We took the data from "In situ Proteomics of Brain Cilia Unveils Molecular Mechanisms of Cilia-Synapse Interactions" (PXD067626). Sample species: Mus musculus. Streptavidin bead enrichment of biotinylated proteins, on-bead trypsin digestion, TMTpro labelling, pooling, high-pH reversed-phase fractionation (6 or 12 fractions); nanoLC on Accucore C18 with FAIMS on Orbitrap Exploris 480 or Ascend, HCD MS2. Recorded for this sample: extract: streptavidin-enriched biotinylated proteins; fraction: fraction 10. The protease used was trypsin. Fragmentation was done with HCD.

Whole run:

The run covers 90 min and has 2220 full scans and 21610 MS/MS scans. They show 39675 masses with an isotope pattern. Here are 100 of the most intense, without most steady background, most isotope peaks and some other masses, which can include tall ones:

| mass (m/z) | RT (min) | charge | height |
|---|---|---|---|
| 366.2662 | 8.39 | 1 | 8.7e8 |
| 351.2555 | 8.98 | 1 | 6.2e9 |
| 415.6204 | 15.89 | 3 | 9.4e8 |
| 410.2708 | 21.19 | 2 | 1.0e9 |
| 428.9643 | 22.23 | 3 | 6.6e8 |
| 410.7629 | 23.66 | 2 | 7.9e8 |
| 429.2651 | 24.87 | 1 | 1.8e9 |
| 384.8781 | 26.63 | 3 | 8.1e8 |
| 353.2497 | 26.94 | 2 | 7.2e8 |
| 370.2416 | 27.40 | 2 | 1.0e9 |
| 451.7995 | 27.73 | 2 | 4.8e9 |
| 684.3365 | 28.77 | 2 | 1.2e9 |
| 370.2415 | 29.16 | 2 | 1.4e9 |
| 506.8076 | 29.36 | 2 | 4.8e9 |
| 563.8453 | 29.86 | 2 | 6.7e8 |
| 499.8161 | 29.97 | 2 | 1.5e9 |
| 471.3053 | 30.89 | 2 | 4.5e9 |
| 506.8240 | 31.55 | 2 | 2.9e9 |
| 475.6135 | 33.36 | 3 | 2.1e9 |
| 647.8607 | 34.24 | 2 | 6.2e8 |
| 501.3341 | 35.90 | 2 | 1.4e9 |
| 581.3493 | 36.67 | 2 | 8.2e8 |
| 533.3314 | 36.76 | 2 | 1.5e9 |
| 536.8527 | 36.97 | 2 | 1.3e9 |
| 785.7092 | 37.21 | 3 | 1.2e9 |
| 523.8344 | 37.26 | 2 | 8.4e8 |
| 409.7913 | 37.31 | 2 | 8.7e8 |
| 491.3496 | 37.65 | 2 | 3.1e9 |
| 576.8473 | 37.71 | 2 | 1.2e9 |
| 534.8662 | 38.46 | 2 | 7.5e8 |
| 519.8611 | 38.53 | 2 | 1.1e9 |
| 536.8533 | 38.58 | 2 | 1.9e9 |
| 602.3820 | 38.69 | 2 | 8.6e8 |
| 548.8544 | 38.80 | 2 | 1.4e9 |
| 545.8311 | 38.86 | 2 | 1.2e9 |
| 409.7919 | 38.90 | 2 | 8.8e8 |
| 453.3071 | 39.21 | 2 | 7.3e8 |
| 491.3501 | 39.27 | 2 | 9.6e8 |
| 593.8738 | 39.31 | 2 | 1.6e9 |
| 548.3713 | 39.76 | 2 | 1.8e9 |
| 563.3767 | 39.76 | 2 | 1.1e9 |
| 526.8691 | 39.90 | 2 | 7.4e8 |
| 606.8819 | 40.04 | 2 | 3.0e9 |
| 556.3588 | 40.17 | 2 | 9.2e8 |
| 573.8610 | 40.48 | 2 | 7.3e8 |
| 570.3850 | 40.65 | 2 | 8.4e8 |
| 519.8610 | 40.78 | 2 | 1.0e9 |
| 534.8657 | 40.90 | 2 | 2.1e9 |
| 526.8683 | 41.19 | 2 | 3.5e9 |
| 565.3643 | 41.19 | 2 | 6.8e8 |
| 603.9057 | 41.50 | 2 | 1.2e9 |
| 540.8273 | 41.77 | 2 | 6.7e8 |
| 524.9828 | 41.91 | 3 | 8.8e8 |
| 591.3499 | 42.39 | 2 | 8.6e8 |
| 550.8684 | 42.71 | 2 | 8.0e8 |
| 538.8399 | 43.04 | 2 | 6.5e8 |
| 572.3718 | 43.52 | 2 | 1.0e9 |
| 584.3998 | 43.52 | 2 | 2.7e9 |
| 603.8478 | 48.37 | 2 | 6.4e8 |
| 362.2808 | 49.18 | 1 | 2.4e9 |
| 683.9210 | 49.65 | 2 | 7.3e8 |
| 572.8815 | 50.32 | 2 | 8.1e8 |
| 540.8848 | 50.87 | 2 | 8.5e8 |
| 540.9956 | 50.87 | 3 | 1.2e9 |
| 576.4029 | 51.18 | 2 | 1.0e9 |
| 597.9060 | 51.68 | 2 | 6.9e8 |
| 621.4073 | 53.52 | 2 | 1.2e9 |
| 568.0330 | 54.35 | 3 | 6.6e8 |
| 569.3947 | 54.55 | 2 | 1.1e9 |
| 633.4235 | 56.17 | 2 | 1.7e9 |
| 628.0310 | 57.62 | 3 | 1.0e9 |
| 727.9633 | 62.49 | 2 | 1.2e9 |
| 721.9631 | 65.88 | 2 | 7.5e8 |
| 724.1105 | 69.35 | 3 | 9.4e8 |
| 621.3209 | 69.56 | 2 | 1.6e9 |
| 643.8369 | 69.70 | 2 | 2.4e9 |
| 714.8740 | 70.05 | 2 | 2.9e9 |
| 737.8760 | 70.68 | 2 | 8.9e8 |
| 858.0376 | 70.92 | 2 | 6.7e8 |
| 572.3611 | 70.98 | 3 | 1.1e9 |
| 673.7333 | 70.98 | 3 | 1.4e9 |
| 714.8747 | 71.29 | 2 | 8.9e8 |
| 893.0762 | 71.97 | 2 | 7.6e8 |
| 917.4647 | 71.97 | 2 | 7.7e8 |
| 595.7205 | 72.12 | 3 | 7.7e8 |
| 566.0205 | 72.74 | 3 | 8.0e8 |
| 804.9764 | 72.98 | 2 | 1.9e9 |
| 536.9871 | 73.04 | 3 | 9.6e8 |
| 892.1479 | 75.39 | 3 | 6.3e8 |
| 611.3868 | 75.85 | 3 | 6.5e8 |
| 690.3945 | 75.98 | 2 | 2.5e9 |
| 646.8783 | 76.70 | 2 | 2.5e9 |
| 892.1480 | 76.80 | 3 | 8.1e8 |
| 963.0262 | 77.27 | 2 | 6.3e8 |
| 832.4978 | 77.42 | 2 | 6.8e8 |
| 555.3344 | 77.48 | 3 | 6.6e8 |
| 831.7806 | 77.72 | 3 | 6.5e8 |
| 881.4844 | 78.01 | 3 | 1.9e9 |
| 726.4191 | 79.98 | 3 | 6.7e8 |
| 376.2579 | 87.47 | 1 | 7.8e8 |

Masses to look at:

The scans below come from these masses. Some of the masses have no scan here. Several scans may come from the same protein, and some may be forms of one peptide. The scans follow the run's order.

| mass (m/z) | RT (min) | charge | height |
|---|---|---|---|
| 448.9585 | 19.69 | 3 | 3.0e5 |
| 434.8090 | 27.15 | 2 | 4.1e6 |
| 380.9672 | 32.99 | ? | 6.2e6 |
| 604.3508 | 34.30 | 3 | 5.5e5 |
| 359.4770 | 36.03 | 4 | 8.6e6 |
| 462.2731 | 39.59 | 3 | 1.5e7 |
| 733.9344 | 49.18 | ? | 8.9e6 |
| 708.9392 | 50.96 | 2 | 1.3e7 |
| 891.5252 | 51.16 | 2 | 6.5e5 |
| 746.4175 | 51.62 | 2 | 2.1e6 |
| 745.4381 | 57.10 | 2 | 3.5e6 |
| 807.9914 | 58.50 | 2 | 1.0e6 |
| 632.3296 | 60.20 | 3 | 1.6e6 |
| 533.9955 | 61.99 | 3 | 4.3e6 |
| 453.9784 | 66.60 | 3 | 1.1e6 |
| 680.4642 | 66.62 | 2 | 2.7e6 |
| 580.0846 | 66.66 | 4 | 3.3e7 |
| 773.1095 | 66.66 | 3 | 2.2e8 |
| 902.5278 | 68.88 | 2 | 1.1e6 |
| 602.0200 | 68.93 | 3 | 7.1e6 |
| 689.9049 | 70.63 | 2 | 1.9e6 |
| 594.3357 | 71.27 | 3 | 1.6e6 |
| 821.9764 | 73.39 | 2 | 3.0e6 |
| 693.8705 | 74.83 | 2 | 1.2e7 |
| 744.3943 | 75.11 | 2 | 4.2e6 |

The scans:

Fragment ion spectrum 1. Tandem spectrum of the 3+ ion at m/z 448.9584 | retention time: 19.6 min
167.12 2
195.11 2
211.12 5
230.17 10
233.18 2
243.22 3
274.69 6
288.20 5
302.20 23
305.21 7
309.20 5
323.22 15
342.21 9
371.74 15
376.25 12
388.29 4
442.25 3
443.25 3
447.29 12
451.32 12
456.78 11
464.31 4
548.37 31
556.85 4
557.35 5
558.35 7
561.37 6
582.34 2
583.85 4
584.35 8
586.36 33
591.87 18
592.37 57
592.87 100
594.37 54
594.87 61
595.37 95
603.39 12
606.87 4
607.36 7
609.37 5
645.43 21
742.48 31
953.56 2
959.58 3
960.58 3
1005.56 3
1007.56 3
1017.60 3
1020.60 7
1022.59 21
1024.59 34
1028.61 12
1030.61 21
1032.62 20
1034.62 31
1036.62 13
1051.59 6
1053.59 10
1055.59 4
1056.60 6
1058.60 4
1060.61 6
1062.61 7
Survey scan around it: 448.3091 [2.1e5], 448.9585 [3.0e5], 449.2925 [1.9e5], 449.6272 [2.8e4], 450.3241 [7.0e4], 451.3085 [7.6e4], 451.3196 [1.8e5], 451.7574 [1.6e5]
Explained peaks: 586.36 b3-17; 548.37 y2; 742.48 y4; 302.20 b3(2+); 645.43 y3; 371.74 y4(2+); 323.22 y3(2+); 451.32 y1; 603.39 b3; 376.25 b1; 447.29 b2; 342.21 b4-17(2+); 305.21 tag ion; 274.69 y2(2+)
Likeliest peptide: [TMTpro]-AARPPPK[TMTpro]
Match probability: 99%
Not ruled out: none found
Protein: EG331392 protein (Gm5124, B2RQA0)

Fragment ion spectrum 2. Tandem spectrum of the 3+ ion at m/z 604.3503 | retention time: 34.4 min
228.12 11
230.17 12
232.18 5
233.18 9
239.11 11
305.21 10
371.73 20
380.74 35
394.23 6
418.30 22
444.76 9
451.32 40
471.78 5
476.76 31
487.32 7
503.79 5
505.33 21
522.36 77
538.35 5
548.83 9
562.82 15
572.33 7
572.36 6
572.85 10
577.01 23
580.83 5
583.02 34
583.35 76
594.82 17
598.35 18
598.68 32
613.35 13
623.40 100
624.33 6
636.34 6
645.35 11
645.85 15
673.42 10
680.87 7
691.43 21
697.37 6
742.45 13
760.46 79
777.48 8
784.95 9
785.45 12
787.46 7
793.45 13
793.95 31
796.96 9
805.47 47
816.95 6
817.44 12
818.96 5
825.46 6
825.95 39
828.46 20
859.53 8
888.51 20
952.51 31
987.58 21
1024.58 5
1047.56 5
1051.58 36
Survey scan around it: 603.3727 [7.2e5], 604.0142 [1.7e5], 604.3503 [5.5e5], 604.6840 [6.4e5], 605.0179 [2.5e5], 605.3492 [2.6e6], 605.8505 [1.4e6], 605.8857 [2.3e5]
Explained peaks: 623.40 y3; 760.46 y4; 522.36 y2; 805.47 b5; 451.32 y1; 1051.58 b7; 380.74 y4(2+); 583.02 precursor-64(3+); 598.68 precursor-18(3+) 13C; 952.51 b6; 418.30 b1; 987.58 b7-64; 691.43 b4; 505.33 b2; 371.73 y4-18(2+); 888.51 b6-64; 598.35 precursor-18(3+); 594.82 b8(2+); 645.85 b9(2+) 13C; 742.45 y4-18; 645.35 b9(2+); 239.11 int HT; 673.42 b4-18; 305.21 tag ion; 859.53 y5; 777.48 a5; 680.87 b10(2+); 487.32 b2-18; 787.46 b5-18; 636.34 b9-18(2+); 697.37 y10(2+); 503.79 y6(2+); 471.78 y6-64(2+)
Likeliest peptide: [TMTpro]-LSVSNM[Oxidation]VHTAK[TMTpro]
Match probability: 99%
Not ruled out: none found
Protein: Rab3 GTPase-activating protein catalytic subunit (Rab3gap1, Q80UJ7)

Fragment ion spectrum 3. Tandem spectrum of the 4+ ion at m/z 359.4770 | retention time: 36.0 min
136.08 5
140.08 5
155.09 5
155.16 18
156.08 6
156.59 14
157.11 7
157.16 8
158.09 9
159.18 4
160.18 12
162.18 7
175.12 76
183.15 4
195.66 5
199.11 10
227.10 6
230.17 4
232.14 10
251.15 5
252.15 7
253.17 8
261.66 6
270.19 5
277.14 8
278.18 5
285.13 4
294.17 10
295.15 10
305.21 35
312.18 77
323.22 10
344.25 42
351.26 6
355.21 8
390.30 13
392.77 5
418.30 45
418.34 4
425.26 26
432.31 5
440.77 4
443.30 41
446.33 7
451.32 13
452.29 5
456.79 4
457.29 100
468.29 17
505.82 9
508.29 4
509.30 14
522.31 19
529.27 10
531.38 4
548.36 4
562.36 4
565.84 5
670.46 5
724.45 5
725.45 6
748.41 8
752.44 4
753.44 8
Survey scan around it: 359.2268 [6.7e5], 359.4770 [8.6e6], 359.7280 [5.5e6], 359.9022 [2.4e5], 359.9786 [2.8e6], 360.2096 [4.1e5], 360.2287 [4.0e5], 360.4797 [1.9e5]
Explained peaks: 457.29 b5(2+); 312.18 y2; 175.12 y1; 418.30 b1; 344.25 b3(2+); 305.21 tag ion; 425.26 y3; 522.31 y4; 156.59 y2(2+); 509.30 y8(2+); 390.30 a1; 295.15 y2-17; 199.11 int PE-28; 294.17 y2-18; 505.82 b6(2+); 158.09 y1-17; 748.41 y6; 157.11 y1-18; 261.66 y4(2+); 227.10 int PE; 392.77 b4(2+); 270.19 int LR; 251.15 int LH; 670.46 b3-17; 562.36 b7(2+); 531.38 b2
Likeliest peptide: [TMTpro]-LLRPEPLHR
Match probability: 99%
Not ruled out: none found
Protein: Phosphatidylserine lipase ABHD16A (Abhd16a, Q9Z1Q2)

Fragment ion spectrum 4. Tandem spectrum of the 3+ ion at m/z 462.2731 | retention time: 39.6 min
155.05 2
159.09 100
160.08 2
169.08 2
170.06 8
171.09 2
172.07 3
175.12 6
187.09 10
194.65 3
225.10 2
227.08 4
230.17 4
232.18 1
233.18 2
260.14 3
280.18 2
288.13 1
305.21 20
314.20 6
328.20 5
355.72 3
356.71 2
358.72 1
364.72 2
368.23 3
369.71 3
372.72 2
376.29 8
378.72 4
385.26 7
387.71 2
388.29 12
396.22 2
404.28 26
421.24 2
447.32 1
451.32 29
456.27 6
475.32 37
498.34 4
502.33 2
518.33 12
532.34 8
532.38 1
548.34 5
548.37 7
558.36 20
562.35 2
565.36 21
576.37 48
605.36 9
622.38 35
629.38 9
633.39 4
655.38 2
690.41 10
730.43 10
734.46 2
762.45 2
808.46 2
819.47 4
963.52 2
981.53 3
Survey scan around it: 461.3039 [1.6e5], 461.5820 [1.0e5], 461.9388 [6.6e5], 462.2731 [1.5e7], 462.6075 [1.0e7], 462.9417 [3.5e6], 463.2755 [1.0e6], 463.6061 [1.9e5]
Explained peaks: 404.28 b1; 305.21 tag ion; 518.33 b3; 730.43 y6; 629.38 y5; 376.29 a1; 385.26 y3; 175.12 y1; 456.27 precursor-18(3+); 328.20 b4(2+); 498.34 y4; 378.72 b5(2+); 369.71 b5-18(2+); 981.53 y9; 368.23 y3-17; 963.52 y9-18; 655.38 b4
Likeliest peptide: [TMTpro]-VGGHTMLPIR
Match probability: 99%
Not ruled out: none found
Protein: BDNF/NT-3 growth factors receptor (Ntrk2, P15209) (or a close relative)

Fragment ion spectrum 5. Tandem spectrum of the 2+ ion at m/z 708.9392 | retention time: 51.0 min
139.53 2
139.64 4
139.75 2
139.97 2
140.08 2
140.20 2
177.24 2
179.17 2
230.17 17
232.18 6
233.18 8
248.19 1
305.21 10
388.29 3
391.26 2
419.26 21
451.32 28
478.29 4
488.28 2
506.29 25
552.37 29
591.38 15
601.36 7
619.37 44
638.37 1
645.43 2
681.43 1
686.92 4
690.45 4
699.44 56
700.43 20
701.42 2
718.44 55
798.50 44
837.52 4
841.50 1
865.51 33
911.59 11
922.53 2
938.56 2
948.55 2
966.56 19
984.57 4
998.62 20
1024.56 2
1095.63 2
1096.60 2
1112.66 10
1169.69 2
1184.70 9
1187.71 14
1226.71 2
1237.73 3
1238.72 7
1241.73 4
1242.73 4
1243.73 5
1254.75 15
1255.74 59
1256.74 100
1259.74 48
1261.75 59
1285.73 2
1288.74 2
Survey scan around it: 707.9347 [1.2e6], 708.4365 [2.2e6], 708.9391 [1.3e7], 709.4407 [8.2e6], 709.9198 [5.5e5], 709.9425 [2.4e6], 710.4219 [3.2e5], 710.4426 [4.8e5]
Explained peaks: 699.44 y3; 718.44 b4; 798.50 y4; 619.37 b3; 865.51 b5; 552.37 y2; 451.32 y1; 506.29 b2; 419.26 b1; 998.62 y6; 700.43 precursor-17(2+); 966.56 b6; 591.38 a3; 911.59 y5; 305.21 tag ion; 601.36 b3-18; 837.52 a5; 690.45 a4; 478.29 a2; 391.26 a1; 701.42 b4-17; 948.55 b6-18; 938.56 a6; 488.28 b2-18; 681.43 y3-18
Likeliest peptide: [TMTpro]-NSIVFTK[TMTpro]
Match probability: 99%
Not ruled out: none found
Protein: Glucose-6-phosphate isomerase (Gpi, P06745)

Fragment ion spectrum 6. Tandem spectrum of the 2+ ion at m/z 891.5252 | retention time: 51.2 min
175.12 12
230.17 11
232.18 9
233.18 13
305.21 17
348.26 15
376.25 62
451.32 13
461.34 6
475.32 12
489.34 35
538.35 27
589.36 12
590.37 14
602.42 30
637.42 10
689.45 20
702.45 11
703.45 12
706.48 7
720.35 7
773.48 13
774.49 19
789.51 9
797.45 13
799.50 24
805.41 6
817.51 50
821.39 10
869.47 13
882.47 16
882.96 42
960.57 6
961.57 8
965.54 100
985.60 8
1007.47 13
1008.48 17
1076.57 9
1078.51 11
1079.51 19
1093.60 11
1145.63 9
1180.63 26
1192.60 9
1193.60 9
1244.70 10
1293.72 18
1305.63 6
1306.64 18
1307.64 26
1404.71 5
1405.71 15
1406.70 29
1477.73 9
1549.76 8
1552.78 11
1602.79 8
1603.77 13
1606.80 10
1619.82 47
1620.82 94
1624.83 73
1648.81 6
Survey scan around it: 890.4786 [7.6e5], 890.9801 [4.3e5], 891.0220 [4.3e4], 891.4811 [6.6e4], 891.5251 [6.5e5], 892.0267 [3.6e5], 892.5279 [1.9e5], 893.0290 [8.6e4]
Explained peaks: 965.54 y6; 376.25 b1; 817.51 b5; 489.34 b2; 602.42 b3; 538.35 y2; 1180.63 y8; 799.50 b5-18; 689.45 b4; 1293.72 y9; 305.21 tag ion; 348.26 a1; 451.32 y1; 797.45 y4; 1093.60 y7; 637.42 y3; 1244.70 b9; 1076.57 y7-17; 1145.63 b8; 789.51 a5; 985.60 b7; 461.34 a2
Likeliest peptide: [TMTpro]-AILSQPAC[Carbamidomethyl]VSK[TMTpro]
Match probability: 99%
Not ruled out: none found
Protein: HECT domain E3 ubiquitin protein ligase 4 (Hectd4, E9Q2E4)

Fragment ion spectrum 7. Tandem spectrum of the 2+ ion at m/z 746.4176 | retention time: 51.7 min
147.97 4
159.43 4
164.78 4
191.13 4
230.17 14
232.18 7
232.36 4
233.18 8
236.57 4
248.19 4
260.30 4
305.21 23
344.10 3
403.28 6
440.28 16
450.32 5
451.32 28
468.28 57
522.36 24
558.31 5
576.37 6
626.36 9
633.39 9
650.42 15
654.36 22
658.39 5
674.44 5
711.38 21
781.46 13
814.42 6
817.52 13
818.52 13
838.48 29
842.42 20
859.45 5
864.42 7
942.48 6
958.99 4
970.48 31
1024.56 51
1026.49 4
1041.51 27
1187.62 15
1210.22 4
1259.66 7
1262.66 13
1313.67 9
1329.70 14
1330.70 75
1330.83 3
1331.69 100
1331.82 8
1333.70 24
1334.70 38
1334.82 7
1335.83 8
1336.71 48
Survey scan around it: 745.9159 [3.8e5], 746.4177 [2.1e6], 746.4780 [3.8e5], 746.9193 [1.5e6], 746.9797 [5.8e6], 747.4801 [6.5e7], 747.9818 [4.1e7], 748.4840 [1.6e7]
Explained peaks: 468.28 b1; 1024.56 y6; 970.48 b5; 838.48 y5; 451.32 y1; 1041.51 b6; 522.36 y2; 305.21 tag ion; 654.36 b2; 711.38 b3; 842.42 b4; 440.28 a1; 650.42 y3; 781.46 y4; 626.36 a2; 633.39 y3-17; 942.48 a5; 814.42 a4
Likeliest peptide: [TMTpro]-YWGMQAK[TMTpro]
Match probability: 99%
Not ruled out: none found
Protein: Membrane-associated phosphatidylinositol transfer protein 1 (Pitpnm1, O35954)

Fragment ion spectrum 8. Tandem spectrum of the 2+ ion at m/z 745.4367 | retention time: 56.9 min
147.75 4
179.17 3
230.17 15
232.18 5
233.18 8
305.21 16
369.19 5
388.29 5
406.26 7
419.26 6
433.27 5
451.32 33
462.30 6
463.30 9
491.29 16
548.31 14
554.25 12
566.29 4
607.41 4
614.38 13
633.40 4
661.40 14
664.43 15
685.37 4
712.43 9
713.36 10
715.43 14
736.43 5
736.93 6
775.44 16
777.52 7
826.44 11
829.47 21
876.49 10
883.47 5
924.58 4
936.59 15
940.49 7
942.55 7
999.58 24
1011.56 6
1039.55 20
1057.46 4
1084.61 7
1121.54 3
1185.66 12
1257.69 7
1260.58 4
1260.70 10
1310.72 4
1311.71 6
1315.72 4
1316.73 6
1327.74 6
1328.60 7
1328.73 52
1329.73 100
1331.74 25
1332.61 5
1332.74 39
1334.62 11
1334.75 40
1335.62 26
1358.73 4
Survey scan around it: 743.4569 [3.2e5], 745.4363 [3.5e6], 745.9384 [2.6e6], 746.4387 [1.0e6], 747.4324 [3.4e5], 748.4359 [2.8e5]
Explained peaks: 451.32 y1; 999.58 y6; 829.47 y4; 1039.55 b6; 491.29 b1; 305.21 tag ion; 775.44 b4; 715.43 y3; 548.31 b2; 661.40 b3; 614.38 y2; 876.49 b5; 463.30 a1; 942.55 y5; 1011.56 a6; 736.93 precursor-17(2+); 736.43 precursor-18(2+); 633.40 a3
Likeliest peptide: [TMTpro]-WGINTYK[TMTpro]
Match probability: 99%
Not ruled out: none found
Protein: Arfaptin-2 (Arfip2, Q8K221)

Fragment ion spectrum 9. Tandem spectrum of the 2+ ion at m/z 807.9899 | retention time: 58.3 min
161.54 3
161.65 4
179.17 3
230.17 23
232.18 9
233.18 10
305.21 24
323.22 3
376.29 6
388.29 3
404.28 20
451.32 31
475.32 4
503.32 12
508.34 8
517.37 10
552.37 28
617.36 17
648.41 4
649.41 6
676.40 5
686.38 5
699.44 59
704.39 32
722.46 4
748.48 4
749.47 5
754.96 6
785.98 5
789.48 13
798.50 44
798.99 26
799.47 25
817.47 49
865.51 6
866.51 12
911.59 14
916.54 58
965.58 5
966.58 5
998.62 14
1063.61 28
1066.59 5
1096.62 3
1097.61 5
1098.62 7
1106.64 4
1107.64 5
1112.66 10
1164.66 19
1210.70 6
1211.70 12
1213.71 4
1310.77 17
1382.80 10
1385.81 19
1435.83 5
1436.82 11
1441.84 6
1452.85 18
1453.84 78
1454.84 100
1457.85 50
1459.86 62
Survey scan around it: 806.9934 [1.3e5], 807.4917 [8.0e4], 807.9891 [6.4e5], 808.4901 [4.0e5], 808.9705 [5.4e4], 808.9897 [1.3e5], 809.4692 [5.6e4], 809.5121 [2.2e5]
Compared with scan 5, the neutral mass is about 198.10 Da heavier. Recurring here: scan 5's y1, y2, y3, y4, y5 and y6. Shifted by that mass: scan 5's b1 to 617.36 (b3 here), b2 to 704.39 (b4 here), b3 to 817.47 (b5 here), b4 to 916.54 (b6 here), b5 to 1063.61 (b7 here).
Explained peaks: 699.44 y3; 916.54 b6; 817.47 b5; 798.50 y4; 704.39 b4; 451.32 y1; 1063.61 b7; 552.37 y2; 798.99 precursor-18(2+); 799.47 precursor-17(2+); 305.21 tag ion; 1164.66 b8; 617.36 b3; 911.59 y5; 998.62 y6; 789.48 a5; 503.32 b2; 1112.66 y7; 676.40 a4; 686.38 b4-18; 1213.71 y8; 475.32 a2
Likeliest peptide: [TMTpro]-PTNSIVFTK[TMTpro]
Match probability: 99%
Not ruled out: none found
Protein: Glucose-6-phosphate isomerase (Gpi, P06745)

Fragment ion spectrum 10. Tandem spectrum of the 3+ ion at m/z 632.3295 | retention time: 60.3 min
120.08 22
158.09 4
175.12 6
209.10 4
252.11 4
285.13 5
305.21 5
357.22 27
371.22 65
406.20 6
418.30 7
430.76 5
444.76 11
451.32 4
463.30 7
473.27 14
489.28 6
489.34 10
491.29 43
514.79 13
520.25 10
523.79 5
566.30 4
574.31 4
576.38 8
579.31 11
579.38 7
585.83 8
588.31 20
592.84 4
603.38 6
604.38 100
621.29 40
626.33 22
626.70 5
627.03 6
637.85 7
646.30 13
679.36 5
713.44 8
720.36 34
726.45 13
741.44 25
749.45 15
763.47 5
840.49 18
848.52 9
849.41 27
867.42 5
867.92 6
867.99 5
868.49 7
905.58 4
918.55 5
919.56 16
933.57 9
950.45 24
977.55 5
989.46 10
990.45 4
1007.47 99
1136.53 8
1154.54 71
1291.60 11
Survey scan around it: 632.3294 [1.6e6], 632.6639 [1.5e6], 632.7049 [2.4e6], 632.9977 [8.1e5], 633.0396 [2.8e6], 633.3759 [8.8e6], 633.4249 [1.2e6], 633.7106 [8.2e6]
Explained peaks: 604.38 b2; 1007.47 y10; 1154.54 y11; 371.22 b3(2+); 491.29 b1; 621.29 y6; 720.36 y7; 849.41 y8; 741.44 b3; 950.45 y9; 626.33 precursor-18(3+); 120.08 immonium F; 588.31 b7(2+); 473.27 b5(2+); 514.79 b6-18(2+); 646.30 y12(2+); 444.76 b4(2+); 579.31 b7-18(2+); 1291.60 y12; 989.46 y10-18; 520.25 y5; 1136.53 y11-18; 713.44 a3; 576.38 a2; 463.30 a1; 637.85 b8(2+); 175.12 y1; 406.20 y4; 305.21 tag ion; 523.79 b6(2+); 679.36 b9-18(2+); 285.13 int HF; 990.45 y10-17; 158.09 y1-17
Likeliest peptide: [TMTpro]-WIHFGTEVTNSSGR
Match probability: 99%
Not ruled out: none found
Protein: Membrane-associated phosphatidylinositol transfer protein 1 (Pitpnm1, O35954)

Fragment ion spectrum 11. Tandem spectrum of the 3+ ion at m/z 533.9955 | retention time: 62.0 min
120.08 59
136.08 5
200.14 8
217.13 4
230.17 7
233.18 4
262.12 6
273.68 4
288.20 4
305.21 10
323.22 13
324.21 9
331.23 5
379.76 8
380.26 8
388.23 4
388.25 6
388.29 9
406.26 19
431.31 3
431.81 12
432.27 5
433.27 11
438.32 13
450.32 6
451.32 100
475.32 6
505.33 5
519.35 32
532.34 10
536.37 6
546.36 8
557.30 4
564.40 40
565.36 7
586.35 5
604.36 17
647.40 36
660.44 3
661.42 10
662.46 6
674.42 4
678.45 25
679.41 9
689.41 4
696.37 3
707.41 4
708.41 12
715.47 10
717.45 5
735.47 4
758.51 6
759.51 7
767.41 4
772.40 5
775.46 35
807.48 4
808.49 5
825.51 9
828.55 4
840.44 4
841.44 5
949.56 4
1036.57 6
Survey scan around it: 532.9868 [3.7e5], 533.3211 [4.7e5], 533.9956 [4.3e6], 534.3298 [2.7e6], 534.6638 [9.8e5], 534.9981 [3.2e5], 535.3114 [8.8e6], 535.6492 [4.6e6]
Explained peaks: 451.32 y1; 120.08 immonium F; 564.40 y2; 647.40 b3; 775.46 b4; 519.35 b2; 678.45 y3; 406.26 b1; 305.21 tag ion; 661.42 y3-17; 825.51 y4; 262.12 int FN; 1036.57 b6; 808.49 y4-17
Likeliest peptide: [TMTpro]-TLQQFNIK[TMTpro]
Match probability: 99%
Not ruled out: none found
Protein: Arfaptin-2 (Arfip2, Q8K221)

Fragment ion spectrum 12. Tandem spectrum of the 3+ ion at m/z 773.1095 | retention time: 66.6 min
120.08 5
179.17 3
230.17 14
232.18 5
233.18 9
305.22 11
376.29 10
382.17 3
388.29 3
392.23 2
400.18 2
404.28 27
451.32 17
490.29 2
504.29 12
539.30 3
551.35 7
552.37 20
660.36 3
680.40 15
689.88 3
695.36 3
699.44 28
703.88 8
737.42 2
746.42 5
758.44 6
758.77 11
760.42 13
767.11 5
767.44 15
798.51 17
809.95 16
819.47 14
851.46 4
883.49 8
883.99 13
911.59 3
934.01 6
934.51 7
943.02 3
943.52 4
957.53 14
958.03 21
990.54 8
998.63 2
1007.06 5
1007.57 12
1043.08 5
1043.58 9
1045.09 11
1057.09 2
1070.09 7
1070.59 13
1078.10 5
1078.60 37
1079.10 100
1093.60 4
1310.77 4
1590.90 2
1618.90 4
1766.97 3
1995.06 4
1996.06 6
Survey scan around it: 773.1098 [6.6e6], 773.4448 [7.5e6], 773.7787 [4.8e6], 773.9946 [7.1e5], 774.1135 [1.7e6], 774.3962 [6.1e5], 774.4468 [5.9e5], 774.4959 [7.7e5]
Compared with scan 9, this peptide measures about 702.34 Da heavier. The peaks in common include that scan's y1, y2, y3, y4, y5 and y6. Moved by the same mass: scan 9's b6 to 1618.90 (b12 here).
Explained peaks: 699.44 y3; 404.28 b1; 958.03 y14(2+) 13C; 552.37 y2; 451.32 y1; 798.51 y4; 809.95 b12(2+); 767.44 precursor-17(3+); 680.40 b3; 819.47 y12(2+); 957.53 y14(2+); 883.99 y13(2+); 760.42 b11(2+); 1007.57 b6; 504.29 b6(2+); 305.22 tag ion; 376.29 a1; 990.54 b6-17; 883.49 b13(2+); 703.88 b10(2+); 934.51 b14(2+) 13C; 551.35 b2; 934.01 b14(2+); 120.08 immonium F; 767.11 precursor-18(3+); 1310.77 y9; 1618.90 b12; 851.46 b5; 695.36 b10-17(2+); 911.59 y5; 660.36 b9(2+); 1766.97 y13; 1590.90 a12; 998.63 y6; 400.18 int PTNS; 737.42 b4
Likeliest peptide: [TMTpro]-VFEGNRPTNSIVFTK[TMTpro]
Match probability: 99%
Not ruled out: none found
Protein: Glucose-6-phosphate isomerase (Gpi, P06745)

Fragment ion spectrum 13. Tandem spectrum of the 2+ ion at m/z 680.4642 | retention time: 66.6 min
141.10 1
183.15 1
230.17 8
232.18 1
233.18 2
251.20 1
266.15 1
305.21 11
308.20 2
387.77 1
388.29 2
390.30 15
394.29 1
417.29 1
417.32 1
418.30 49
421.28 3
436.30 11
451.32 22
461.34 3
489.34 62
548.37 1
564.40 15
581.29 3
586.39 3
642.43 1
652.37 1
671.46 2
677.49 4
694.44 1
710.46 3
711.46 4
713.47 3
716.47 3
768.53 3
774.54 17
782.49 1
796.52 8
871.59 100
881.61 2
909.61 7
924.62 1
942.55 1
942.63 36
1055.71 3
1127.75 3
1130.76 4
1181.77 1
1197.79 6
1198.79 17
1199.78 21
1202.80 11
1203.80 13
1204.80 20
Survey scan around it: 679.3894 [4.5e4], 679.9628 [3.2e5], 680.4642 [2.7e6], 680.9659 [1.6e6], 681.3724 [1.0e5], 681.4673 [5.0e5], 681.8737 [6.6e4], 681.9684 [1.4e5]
Explained peaks: 871.59 y5; 489.34 b2; 418.30 b1; 942.63 y6; 451.32 y1; 774.54 y4; 390.30 a1; 564.40 y2; 305.21 tag ion; 436.30 y5(2+); 796.52 b5; 909.61 b6; 677.49 y3; 421.28 int PPII; 768.53 a5; 461.34 a2; 586.39 b3; 671.46 precursor-18(2+); 308.20 int PPI; 881.61 a6; 387.77 y4(2+); 266.15 int APP
Likeliest peptide: [TMTpro]-IAPPIIK[TMTpro]
Match probability: 50%
Not ruled out: [TMTpro]-IAPPLIK[TMTpro] [50%]
I/L variants: identical fragment masses.
Protein: DNA damage-binding protein 1 (Ddb1, Q3U1J4) (or a close relative)

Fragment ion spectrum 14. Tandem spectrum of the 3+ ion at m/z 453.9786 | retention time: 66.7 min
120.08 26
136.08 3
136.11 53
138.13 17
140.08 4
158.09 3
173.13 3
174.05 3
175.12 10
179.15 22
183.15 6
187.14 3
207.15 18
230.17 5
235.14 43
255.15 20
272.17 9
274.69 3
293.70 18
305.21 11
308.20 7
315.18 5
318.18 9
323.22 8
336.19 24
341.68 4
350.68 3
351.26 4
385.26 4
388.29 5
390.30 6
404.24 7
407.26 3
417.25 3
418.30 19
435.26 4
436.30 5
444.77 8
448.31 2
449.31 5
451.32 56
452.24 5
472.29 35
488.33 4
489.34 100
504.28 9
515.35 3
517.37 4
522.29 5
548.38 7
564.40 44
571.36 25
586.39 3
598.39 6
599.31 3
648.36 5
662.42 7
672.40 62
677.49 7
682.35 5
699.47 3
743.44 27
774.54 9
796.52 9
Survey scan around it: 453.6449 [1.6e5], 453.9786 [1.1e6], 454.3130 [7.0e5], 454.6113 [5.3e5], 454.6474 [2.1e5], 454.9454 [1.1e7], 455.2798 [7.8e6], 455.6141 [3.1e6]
Explained peaks: 489.34 b2; 451.32 y1; 564.40 y2; 418.30 b1; 305.21 tag ion; 774.54 y4; 796.52 b5; 308.20 int PPI; 677.49 y3; 390.30 a1; 436.30 y5(2+); 586.39 b3
Likeliest peptide: [TMTpro]-IAPPIIK[TMTpro]
Match probability: 50%
Not ruled out: [TMTpro]-IAPPLIK[TMTpro] [50%]
I/L variants: identical fragment masses.
Protein: DNA damage-binding protein 1 (Ddb1, Q3U1J4) (or a close relative)

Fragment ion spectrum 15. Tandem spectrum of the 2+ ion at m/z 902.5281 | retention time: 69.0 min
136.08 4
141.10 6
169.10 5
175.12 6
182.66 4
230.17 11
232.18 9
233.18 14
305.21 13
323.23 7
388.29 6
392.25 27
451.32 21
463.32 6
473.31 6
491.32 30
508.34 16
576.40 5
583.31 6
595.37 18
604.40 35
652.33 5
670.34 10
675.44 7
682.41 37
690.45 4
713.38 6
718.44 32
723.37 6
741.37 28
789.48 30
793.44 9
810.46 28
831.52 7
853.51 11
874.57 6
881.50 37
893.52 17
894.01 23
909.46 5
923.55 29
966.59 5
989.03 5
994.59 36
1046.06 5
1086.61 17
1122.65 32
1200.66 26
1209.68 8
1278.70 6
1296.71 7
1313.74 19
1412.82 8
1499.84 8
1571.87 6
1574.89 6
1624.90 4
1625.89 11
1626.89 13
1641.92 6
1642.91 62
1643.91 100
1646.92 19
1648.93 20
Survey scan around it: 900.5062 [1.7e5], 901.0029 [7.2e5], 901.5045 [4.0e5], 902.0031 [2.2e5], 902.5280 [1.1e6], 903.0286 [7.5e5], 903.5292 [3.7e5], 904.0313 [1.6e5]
Explained peaks: 881.50 b5; 682.41 y4; 994.59 b6; 604.40 b3; 718.44 b4; 1122.65 b7; 491.32 b2; 923.55 y6; 810.46 y5; 392.25 b1; 1200.66 y8; 894.01 precursor-17(2+); 451.32 y1; 1313.74 y9; 595.37 y3; 1086.61 y7; 893.52 precursor-18(2+); 508.34 y2; 305.21 tag ion; 853.51 a5; 793.44 y5-17; 1412.82 y10; 1209.68 b8; 1296.71 b9; 1278.70 b9-18; 463.32 a2; 473.31 b2-18; 966.59 a6; 576.40 a3; 690.45 a4; 136.08 immonium Y
Likeliest peptide: [TMTpro]-SVLNYLQSSGK[TMTpro]
Match probability: 99%
Not ruled out: none found
Protein: Sacsin (Sacs, Q9JLC8)

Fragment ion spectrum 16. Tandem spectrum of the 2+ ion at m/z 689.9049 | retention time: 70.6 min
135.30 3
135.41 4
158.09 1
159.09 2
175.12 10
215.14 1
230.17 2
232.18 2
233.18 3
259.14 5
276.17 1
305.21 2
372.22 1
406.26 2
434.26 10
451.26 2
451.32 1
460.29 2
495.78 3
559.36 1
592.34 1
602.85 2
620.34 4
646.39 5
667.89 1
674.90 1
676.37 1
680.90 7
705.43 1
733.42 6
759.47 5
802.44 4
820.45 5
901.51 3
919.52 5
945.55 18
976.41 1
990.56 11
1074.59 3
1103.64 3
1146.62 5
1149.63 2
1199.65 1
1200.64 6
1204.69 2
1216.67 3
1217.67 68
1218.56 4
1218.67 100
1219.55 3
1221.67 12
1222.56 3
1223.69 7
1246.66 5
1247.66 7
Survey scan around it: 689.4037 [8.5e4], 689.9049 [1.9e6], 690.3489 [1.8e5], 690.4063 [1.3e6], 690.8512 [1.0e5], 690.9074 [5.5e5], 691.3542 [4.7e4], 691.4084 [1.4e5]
Explained peaks: 945.55 y8; 990.56 b6; 434.26 b1; 175.12 y1; 680.90 precursor-18(2+); 733.42 b3; 259.14 y2-17; 646.39 y6; 919.52 b5; 759.47 y7; 820.45 b4; 802.44 b4-18; 620.34 b2; 1103.64 b7; 901.51 b5-18; 1204.69 b8; 460.29 y4; 305.21 tag ion; 406.26 a1; 159.09 immonium W; 158.09 y1-17; 276.17 y2; 559.36 y5; 372.22 y3-17; 592.34 a2; 705.43 a3
Likeliest peptide: [TMTpro]-EWLSVAITR
Match probability: 99%
Not ruled out: none found
Protein: HECT domain E3 ubiquitin protein ligase 4 (Hectd4, E9Q2E4)

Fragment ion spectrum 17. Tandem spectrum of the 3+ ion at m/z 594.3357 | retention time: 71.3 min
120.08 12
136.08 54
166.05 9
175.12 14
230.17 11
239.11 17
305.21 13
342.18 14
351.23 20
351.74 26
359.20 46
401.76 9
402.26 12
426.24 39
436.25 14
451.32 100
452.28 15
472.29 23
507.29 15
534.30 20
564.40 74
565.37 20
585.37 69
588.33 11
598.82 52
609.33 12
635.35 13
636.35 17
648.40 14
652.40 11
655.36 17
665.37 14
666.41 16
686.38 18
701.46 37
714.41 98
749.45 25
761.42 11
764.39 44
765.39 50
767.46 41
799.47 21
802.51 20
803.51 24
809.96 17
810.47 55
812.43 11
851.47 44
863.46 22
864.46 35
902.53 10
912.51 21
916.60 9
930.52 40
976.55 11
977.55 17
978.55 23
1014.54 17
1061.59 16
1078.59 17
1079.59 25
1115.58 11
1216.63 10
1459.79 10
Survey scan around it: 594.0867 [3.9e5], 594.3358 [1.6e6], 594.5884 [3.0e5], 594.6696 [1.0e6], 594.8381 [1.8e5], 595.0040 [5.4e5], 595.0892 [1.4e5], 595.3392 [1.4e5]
Explained peaks: 714.41 y6; 585.37 y5; 136.08 immonium Y; 598.82 b7(2+); 359.20 y3; 851.47 y7; 767.46 b4; 930.52 b5; 426.24 y7(2+); 749.45 b4-18; 472.29 y4; 912.51 b5-18; 534.30 b6(2+); 565.37 b2; 1014.54 y8; 655.36 b8(2+); 666.41 b3; 452.28 b1; 175.12 y1; 342.18 y3-17; 648.40 b3-18; 305.21 tag ion; 120.08 immonium F; 1115.58 y9; 588.33 precursor-18(3+); 1216.63 y10; 902.53 a5
Likeliest peptide: [TMTpro]-FLTTYHELIPSR
Match probability: 99%
Not ruled out: none found
Protein: Sacsin (Sacs, Q9JLC8)

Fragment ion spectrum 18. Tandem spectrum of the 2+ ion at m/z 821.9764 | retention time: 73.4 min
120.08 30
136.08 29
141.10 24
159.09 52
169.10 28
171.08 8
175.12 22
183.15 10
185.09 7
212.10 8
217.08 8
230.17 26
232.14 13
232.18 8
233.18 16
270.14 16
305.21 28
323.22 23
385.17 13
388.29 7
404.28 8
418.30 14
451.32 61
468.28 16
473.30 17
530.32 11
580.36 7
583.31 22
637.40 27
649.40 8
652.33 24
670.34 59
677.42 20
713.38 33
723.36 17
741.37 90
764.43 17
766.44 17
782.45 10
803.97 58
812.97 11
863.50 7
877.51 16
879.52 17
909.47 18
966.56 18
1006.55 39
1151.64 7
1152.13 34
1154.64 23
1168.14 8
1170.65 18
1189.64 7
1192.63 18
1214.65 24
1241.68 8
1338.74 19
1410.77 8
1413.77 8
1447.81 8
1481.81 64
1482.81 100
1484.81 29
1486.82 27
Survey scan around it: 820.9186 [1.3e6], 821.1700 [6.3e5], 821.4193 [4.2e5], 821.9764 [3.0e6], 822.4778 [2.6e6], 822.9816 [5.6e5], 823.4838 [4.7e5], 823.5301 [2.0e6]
Explained peaks: 451.32 y1; 159.09 immonium W; 1006.55 b7; 120.08 immonium F; 305.21 tag ion; 637.40 y2; 966.56 y5; 1170.65 y7; 1192.63 b8; 766.44 y3; 473.30 b2; 879.52 y4; 764.43 b5; 877.51 b6; 530.32 b3; 812.97 precursor-18(2+); 1241.68 y8
Likeliest peptide: [TMTpro]-PAGFSLEWK[TMTpro]
Match probability: 99%
Not ruled out: none found
Protein: Sacsin (Sacs, Q9JLC8)

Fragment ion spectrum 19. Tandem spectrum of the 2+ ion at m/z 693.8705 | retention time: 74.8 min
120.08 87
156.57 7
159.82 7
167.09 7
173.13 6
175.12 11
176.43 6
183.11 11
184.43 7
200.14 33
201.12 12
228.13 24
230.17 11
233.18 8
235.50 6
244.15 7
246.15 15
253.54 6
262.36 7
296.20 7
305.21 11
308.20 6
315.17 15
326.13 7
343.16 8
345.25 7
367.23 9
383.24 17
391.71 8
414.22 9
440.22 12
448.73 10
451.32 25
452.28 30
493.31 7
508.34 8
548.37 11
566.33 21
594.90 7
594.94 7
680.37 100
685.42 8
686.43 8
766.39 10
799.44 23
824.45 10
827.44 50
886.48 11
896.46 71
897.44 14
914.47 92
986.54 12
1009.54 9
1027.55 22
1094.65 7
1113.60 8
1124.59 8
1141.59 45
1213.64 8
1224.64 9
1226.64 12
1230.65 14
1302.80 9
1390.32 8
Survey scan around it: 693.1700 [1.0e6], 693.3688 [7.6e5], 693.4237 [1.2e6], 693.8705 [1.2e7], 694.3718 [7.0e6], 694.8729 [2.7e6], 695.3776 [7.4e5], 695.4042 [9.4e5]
Explained peaks: 680.37 b3; 914.47 b5; 120.08 immonium F; 896.46 b5-18; 827.44 b4; 1141.59 b7; 452.28 b1; 228.13 y2-18; 799.44 a4; 1027.55 b6; 566.33 b2; 315.17 int SLN; 246.15 y2; 897.44 b5-17; 201.12 int SL; 183.11 int SL-18; 886.48 a5; 305.21 tag ion; 1009.54 b6-18; 1113.60 a7; 343.16 y3-17; 173.13 int SL-28
Likeliest peptide: [TMTpro]-FNNFSLNLN
Match probability: 99%
Not ruled out: none found
Protein: Glucose-6-phosphate isomerase (Gpi, P06745)

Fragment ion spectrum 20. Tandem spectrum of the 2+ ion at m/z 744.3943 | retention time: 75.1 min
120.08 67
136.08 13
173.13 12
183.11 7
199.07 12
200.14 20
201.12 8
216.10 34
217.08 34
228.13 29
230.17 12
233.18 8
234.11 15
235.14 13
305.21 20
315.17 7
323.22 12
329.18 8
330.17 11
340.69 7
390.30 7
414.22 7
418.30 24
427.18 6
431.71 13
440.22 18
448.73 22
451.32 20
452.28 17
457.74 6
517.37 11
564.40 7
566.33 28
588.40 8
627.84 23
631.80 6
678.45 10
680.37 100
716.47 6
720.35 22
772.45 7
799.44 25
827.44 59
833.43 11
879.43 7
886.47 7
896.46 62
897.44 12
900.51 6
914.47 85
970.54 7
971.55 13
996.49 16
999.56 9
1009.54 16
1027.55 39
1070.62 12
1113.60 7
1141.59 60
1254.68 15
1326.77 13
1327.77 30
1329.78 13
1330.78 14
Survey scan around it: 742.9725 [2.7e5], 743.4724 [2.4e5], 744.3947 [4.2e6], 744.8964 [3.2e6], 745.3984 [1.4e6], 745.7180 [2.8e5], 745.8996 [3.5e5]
Against scan 19, this peptide measures about 101.05 Da heavier. Shared peaks include scan 19's b1, b2, b3, b4, b5, b6 and b7.
Explained peaks: 680.37 b3; 914.47 b5; 120.08 immonium F; 896.46 b5-18; 1141.59 b7; 827.44 b4; 1027.55 b6; 217.08 y2-17; 216.10 y2-18; 228.13 int LN; 566.33 b2; 799.44 a4; 305.21 tag ion; 200.14 int LN-28; 452.28 b1; 1009.54 b6-18; 234.11 y2; 1254.68 b8; 897.44 b5-17; 173.13 int SL-28; 330.17 y3-17; 999.56 a6; 201.12 int SL; 329.18 y3-18; 1113.60 a7; 886.47 a5; 183.11 int SL-18; 315.17 int SLN
Likeliest peptide: [TMTpro]-FNNFSLNLNT
Match probability: 99%
Not ruled out: none found
Protein: Glucose-6-phosphate isomerase (Gpi, P06745)

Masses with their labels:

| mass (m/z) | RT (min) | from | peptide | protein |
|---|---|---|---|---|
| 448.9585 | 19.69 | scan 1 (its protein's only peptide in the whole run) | [TMTpro]-AARPPPK[TMTpro] | EG331392 protein (B2RQA0) (rests on one peptide) |
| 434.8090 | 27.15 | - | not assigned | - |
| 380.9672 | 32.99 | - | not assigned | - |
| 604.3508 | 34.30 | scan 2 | [TMTpro]-LSVSNM[Oxidation]VHTAK[TMTpro] | Rab3gap1 |
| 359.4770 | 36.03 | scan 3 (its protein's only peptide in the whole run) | [TMTpro]-LLRPEPLHR | Abhd16a (rests on one peptide) |
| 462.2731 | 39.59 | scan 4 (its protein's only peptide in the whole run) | [TMTpro]-VGGHTMLPIR | Ntrk2 (or a close relative) (rests on one peptide) |
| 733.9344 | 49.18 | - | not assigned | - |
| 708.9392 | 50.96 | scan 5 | [TMTpro]-NSIVFTK[TMTpro] | Gpi |
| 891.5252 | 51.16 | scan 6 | [TMTpro]-AILSQPAC[Carbamidomethyl]VSK[TMTpro] | Hectd4 |
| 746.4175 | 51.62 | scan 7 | [TMTpro]-YWGMQAK[TMTpro] | Pitpnm1 |
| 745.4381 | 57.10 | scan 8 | [TMTpro]-WGINTYK[TMTpro] | Arfip2 |
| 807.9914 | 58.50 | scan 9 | [TMTpro]-PTNSIVFTK[TMTpro] | Gpi |
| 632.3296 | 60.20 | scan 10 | [TMTpro]-WIHFGTEVTNSSGR | Pitpnm1 |
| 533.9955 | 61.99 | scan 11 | [TMTpro]-TLQQFNIK[TMTpro] | Arfip2 |
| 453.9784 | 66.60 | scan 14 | [TMTpro]-IAPPIIK[TMTpro] (I or L uncertain) | Ddb1 (or a close relative) |
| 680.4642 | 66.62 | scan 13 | [TMTpro]-IAPPIIK[TMTpro] (I or L uncertain) | Ddb1 (or a close relative) |
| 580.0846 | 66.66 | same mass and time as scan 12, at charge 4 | [TMTpro]-VFEGNRPTNSIVFTK[TMTpro] | Gpi |
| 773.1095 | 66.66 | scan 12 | [TMTpro]-VFEGNRPTNSIVFTK[TMTpro] | Gpi |
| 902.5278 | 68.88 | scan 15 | [TMTpro]-SVLNYLQSSGK[TMTpro] | Sacs |
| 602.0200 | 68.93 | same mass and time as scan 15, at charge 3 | [TMTpro]-SVLNYLQSSGK[TMTpro] | Sacs |
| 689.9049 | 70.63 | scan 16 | [TMTpro]-EWLSVAITR | Hectd4 |
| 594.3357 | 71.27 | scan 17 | [TMTpro]-FLTTYHELIPSR | Sacs |
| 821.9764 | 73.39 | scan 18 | [TMTpro]-PAGFSLEWK[TMTpro] | Sacs |
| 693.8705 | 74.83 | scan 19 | [TMTpro]-FNNFSLNLN | Gpi |
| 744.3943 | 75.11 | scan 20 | [TMTpro]-FNNFSLNLNT | Gpi |

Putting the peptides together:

- Scans 5, 9, 12, 19 and 20: 5 peptides of Glucose-6-phosphate isomerase (Gpi, P06745). These scans cover residues 37-46 and 467-481 of its 558 residues.
- Scans 6 and 16: 2 peptides of HECT domain E3 ubiquitin protein ligase 4 (Hectd4, E9Q2E4). These scans cover residues 1822-1832 and 2957-2965 of its 4418 residues.
- Scans 7 and 10: 2 peptides of Membrane-associated phosphatidylinositol transfer protein 1 (Pitpnm1, O35954). These scans cover residues 199-205 and 966-979 of its 1243 residues.
- Scans 8 and 11: 2 peptides of Arfaptin-2 (Arfip2, Q8K221). These scans cover residues 99-105 and 319-326 of its 341 residues.
- Scans 15, 17 and 18: 3 peptides of Sacsin (Sacs, Q9JLC8). These scans cover residues 588-598, 2224-2232 and 3175-3186 of its 4582 residues.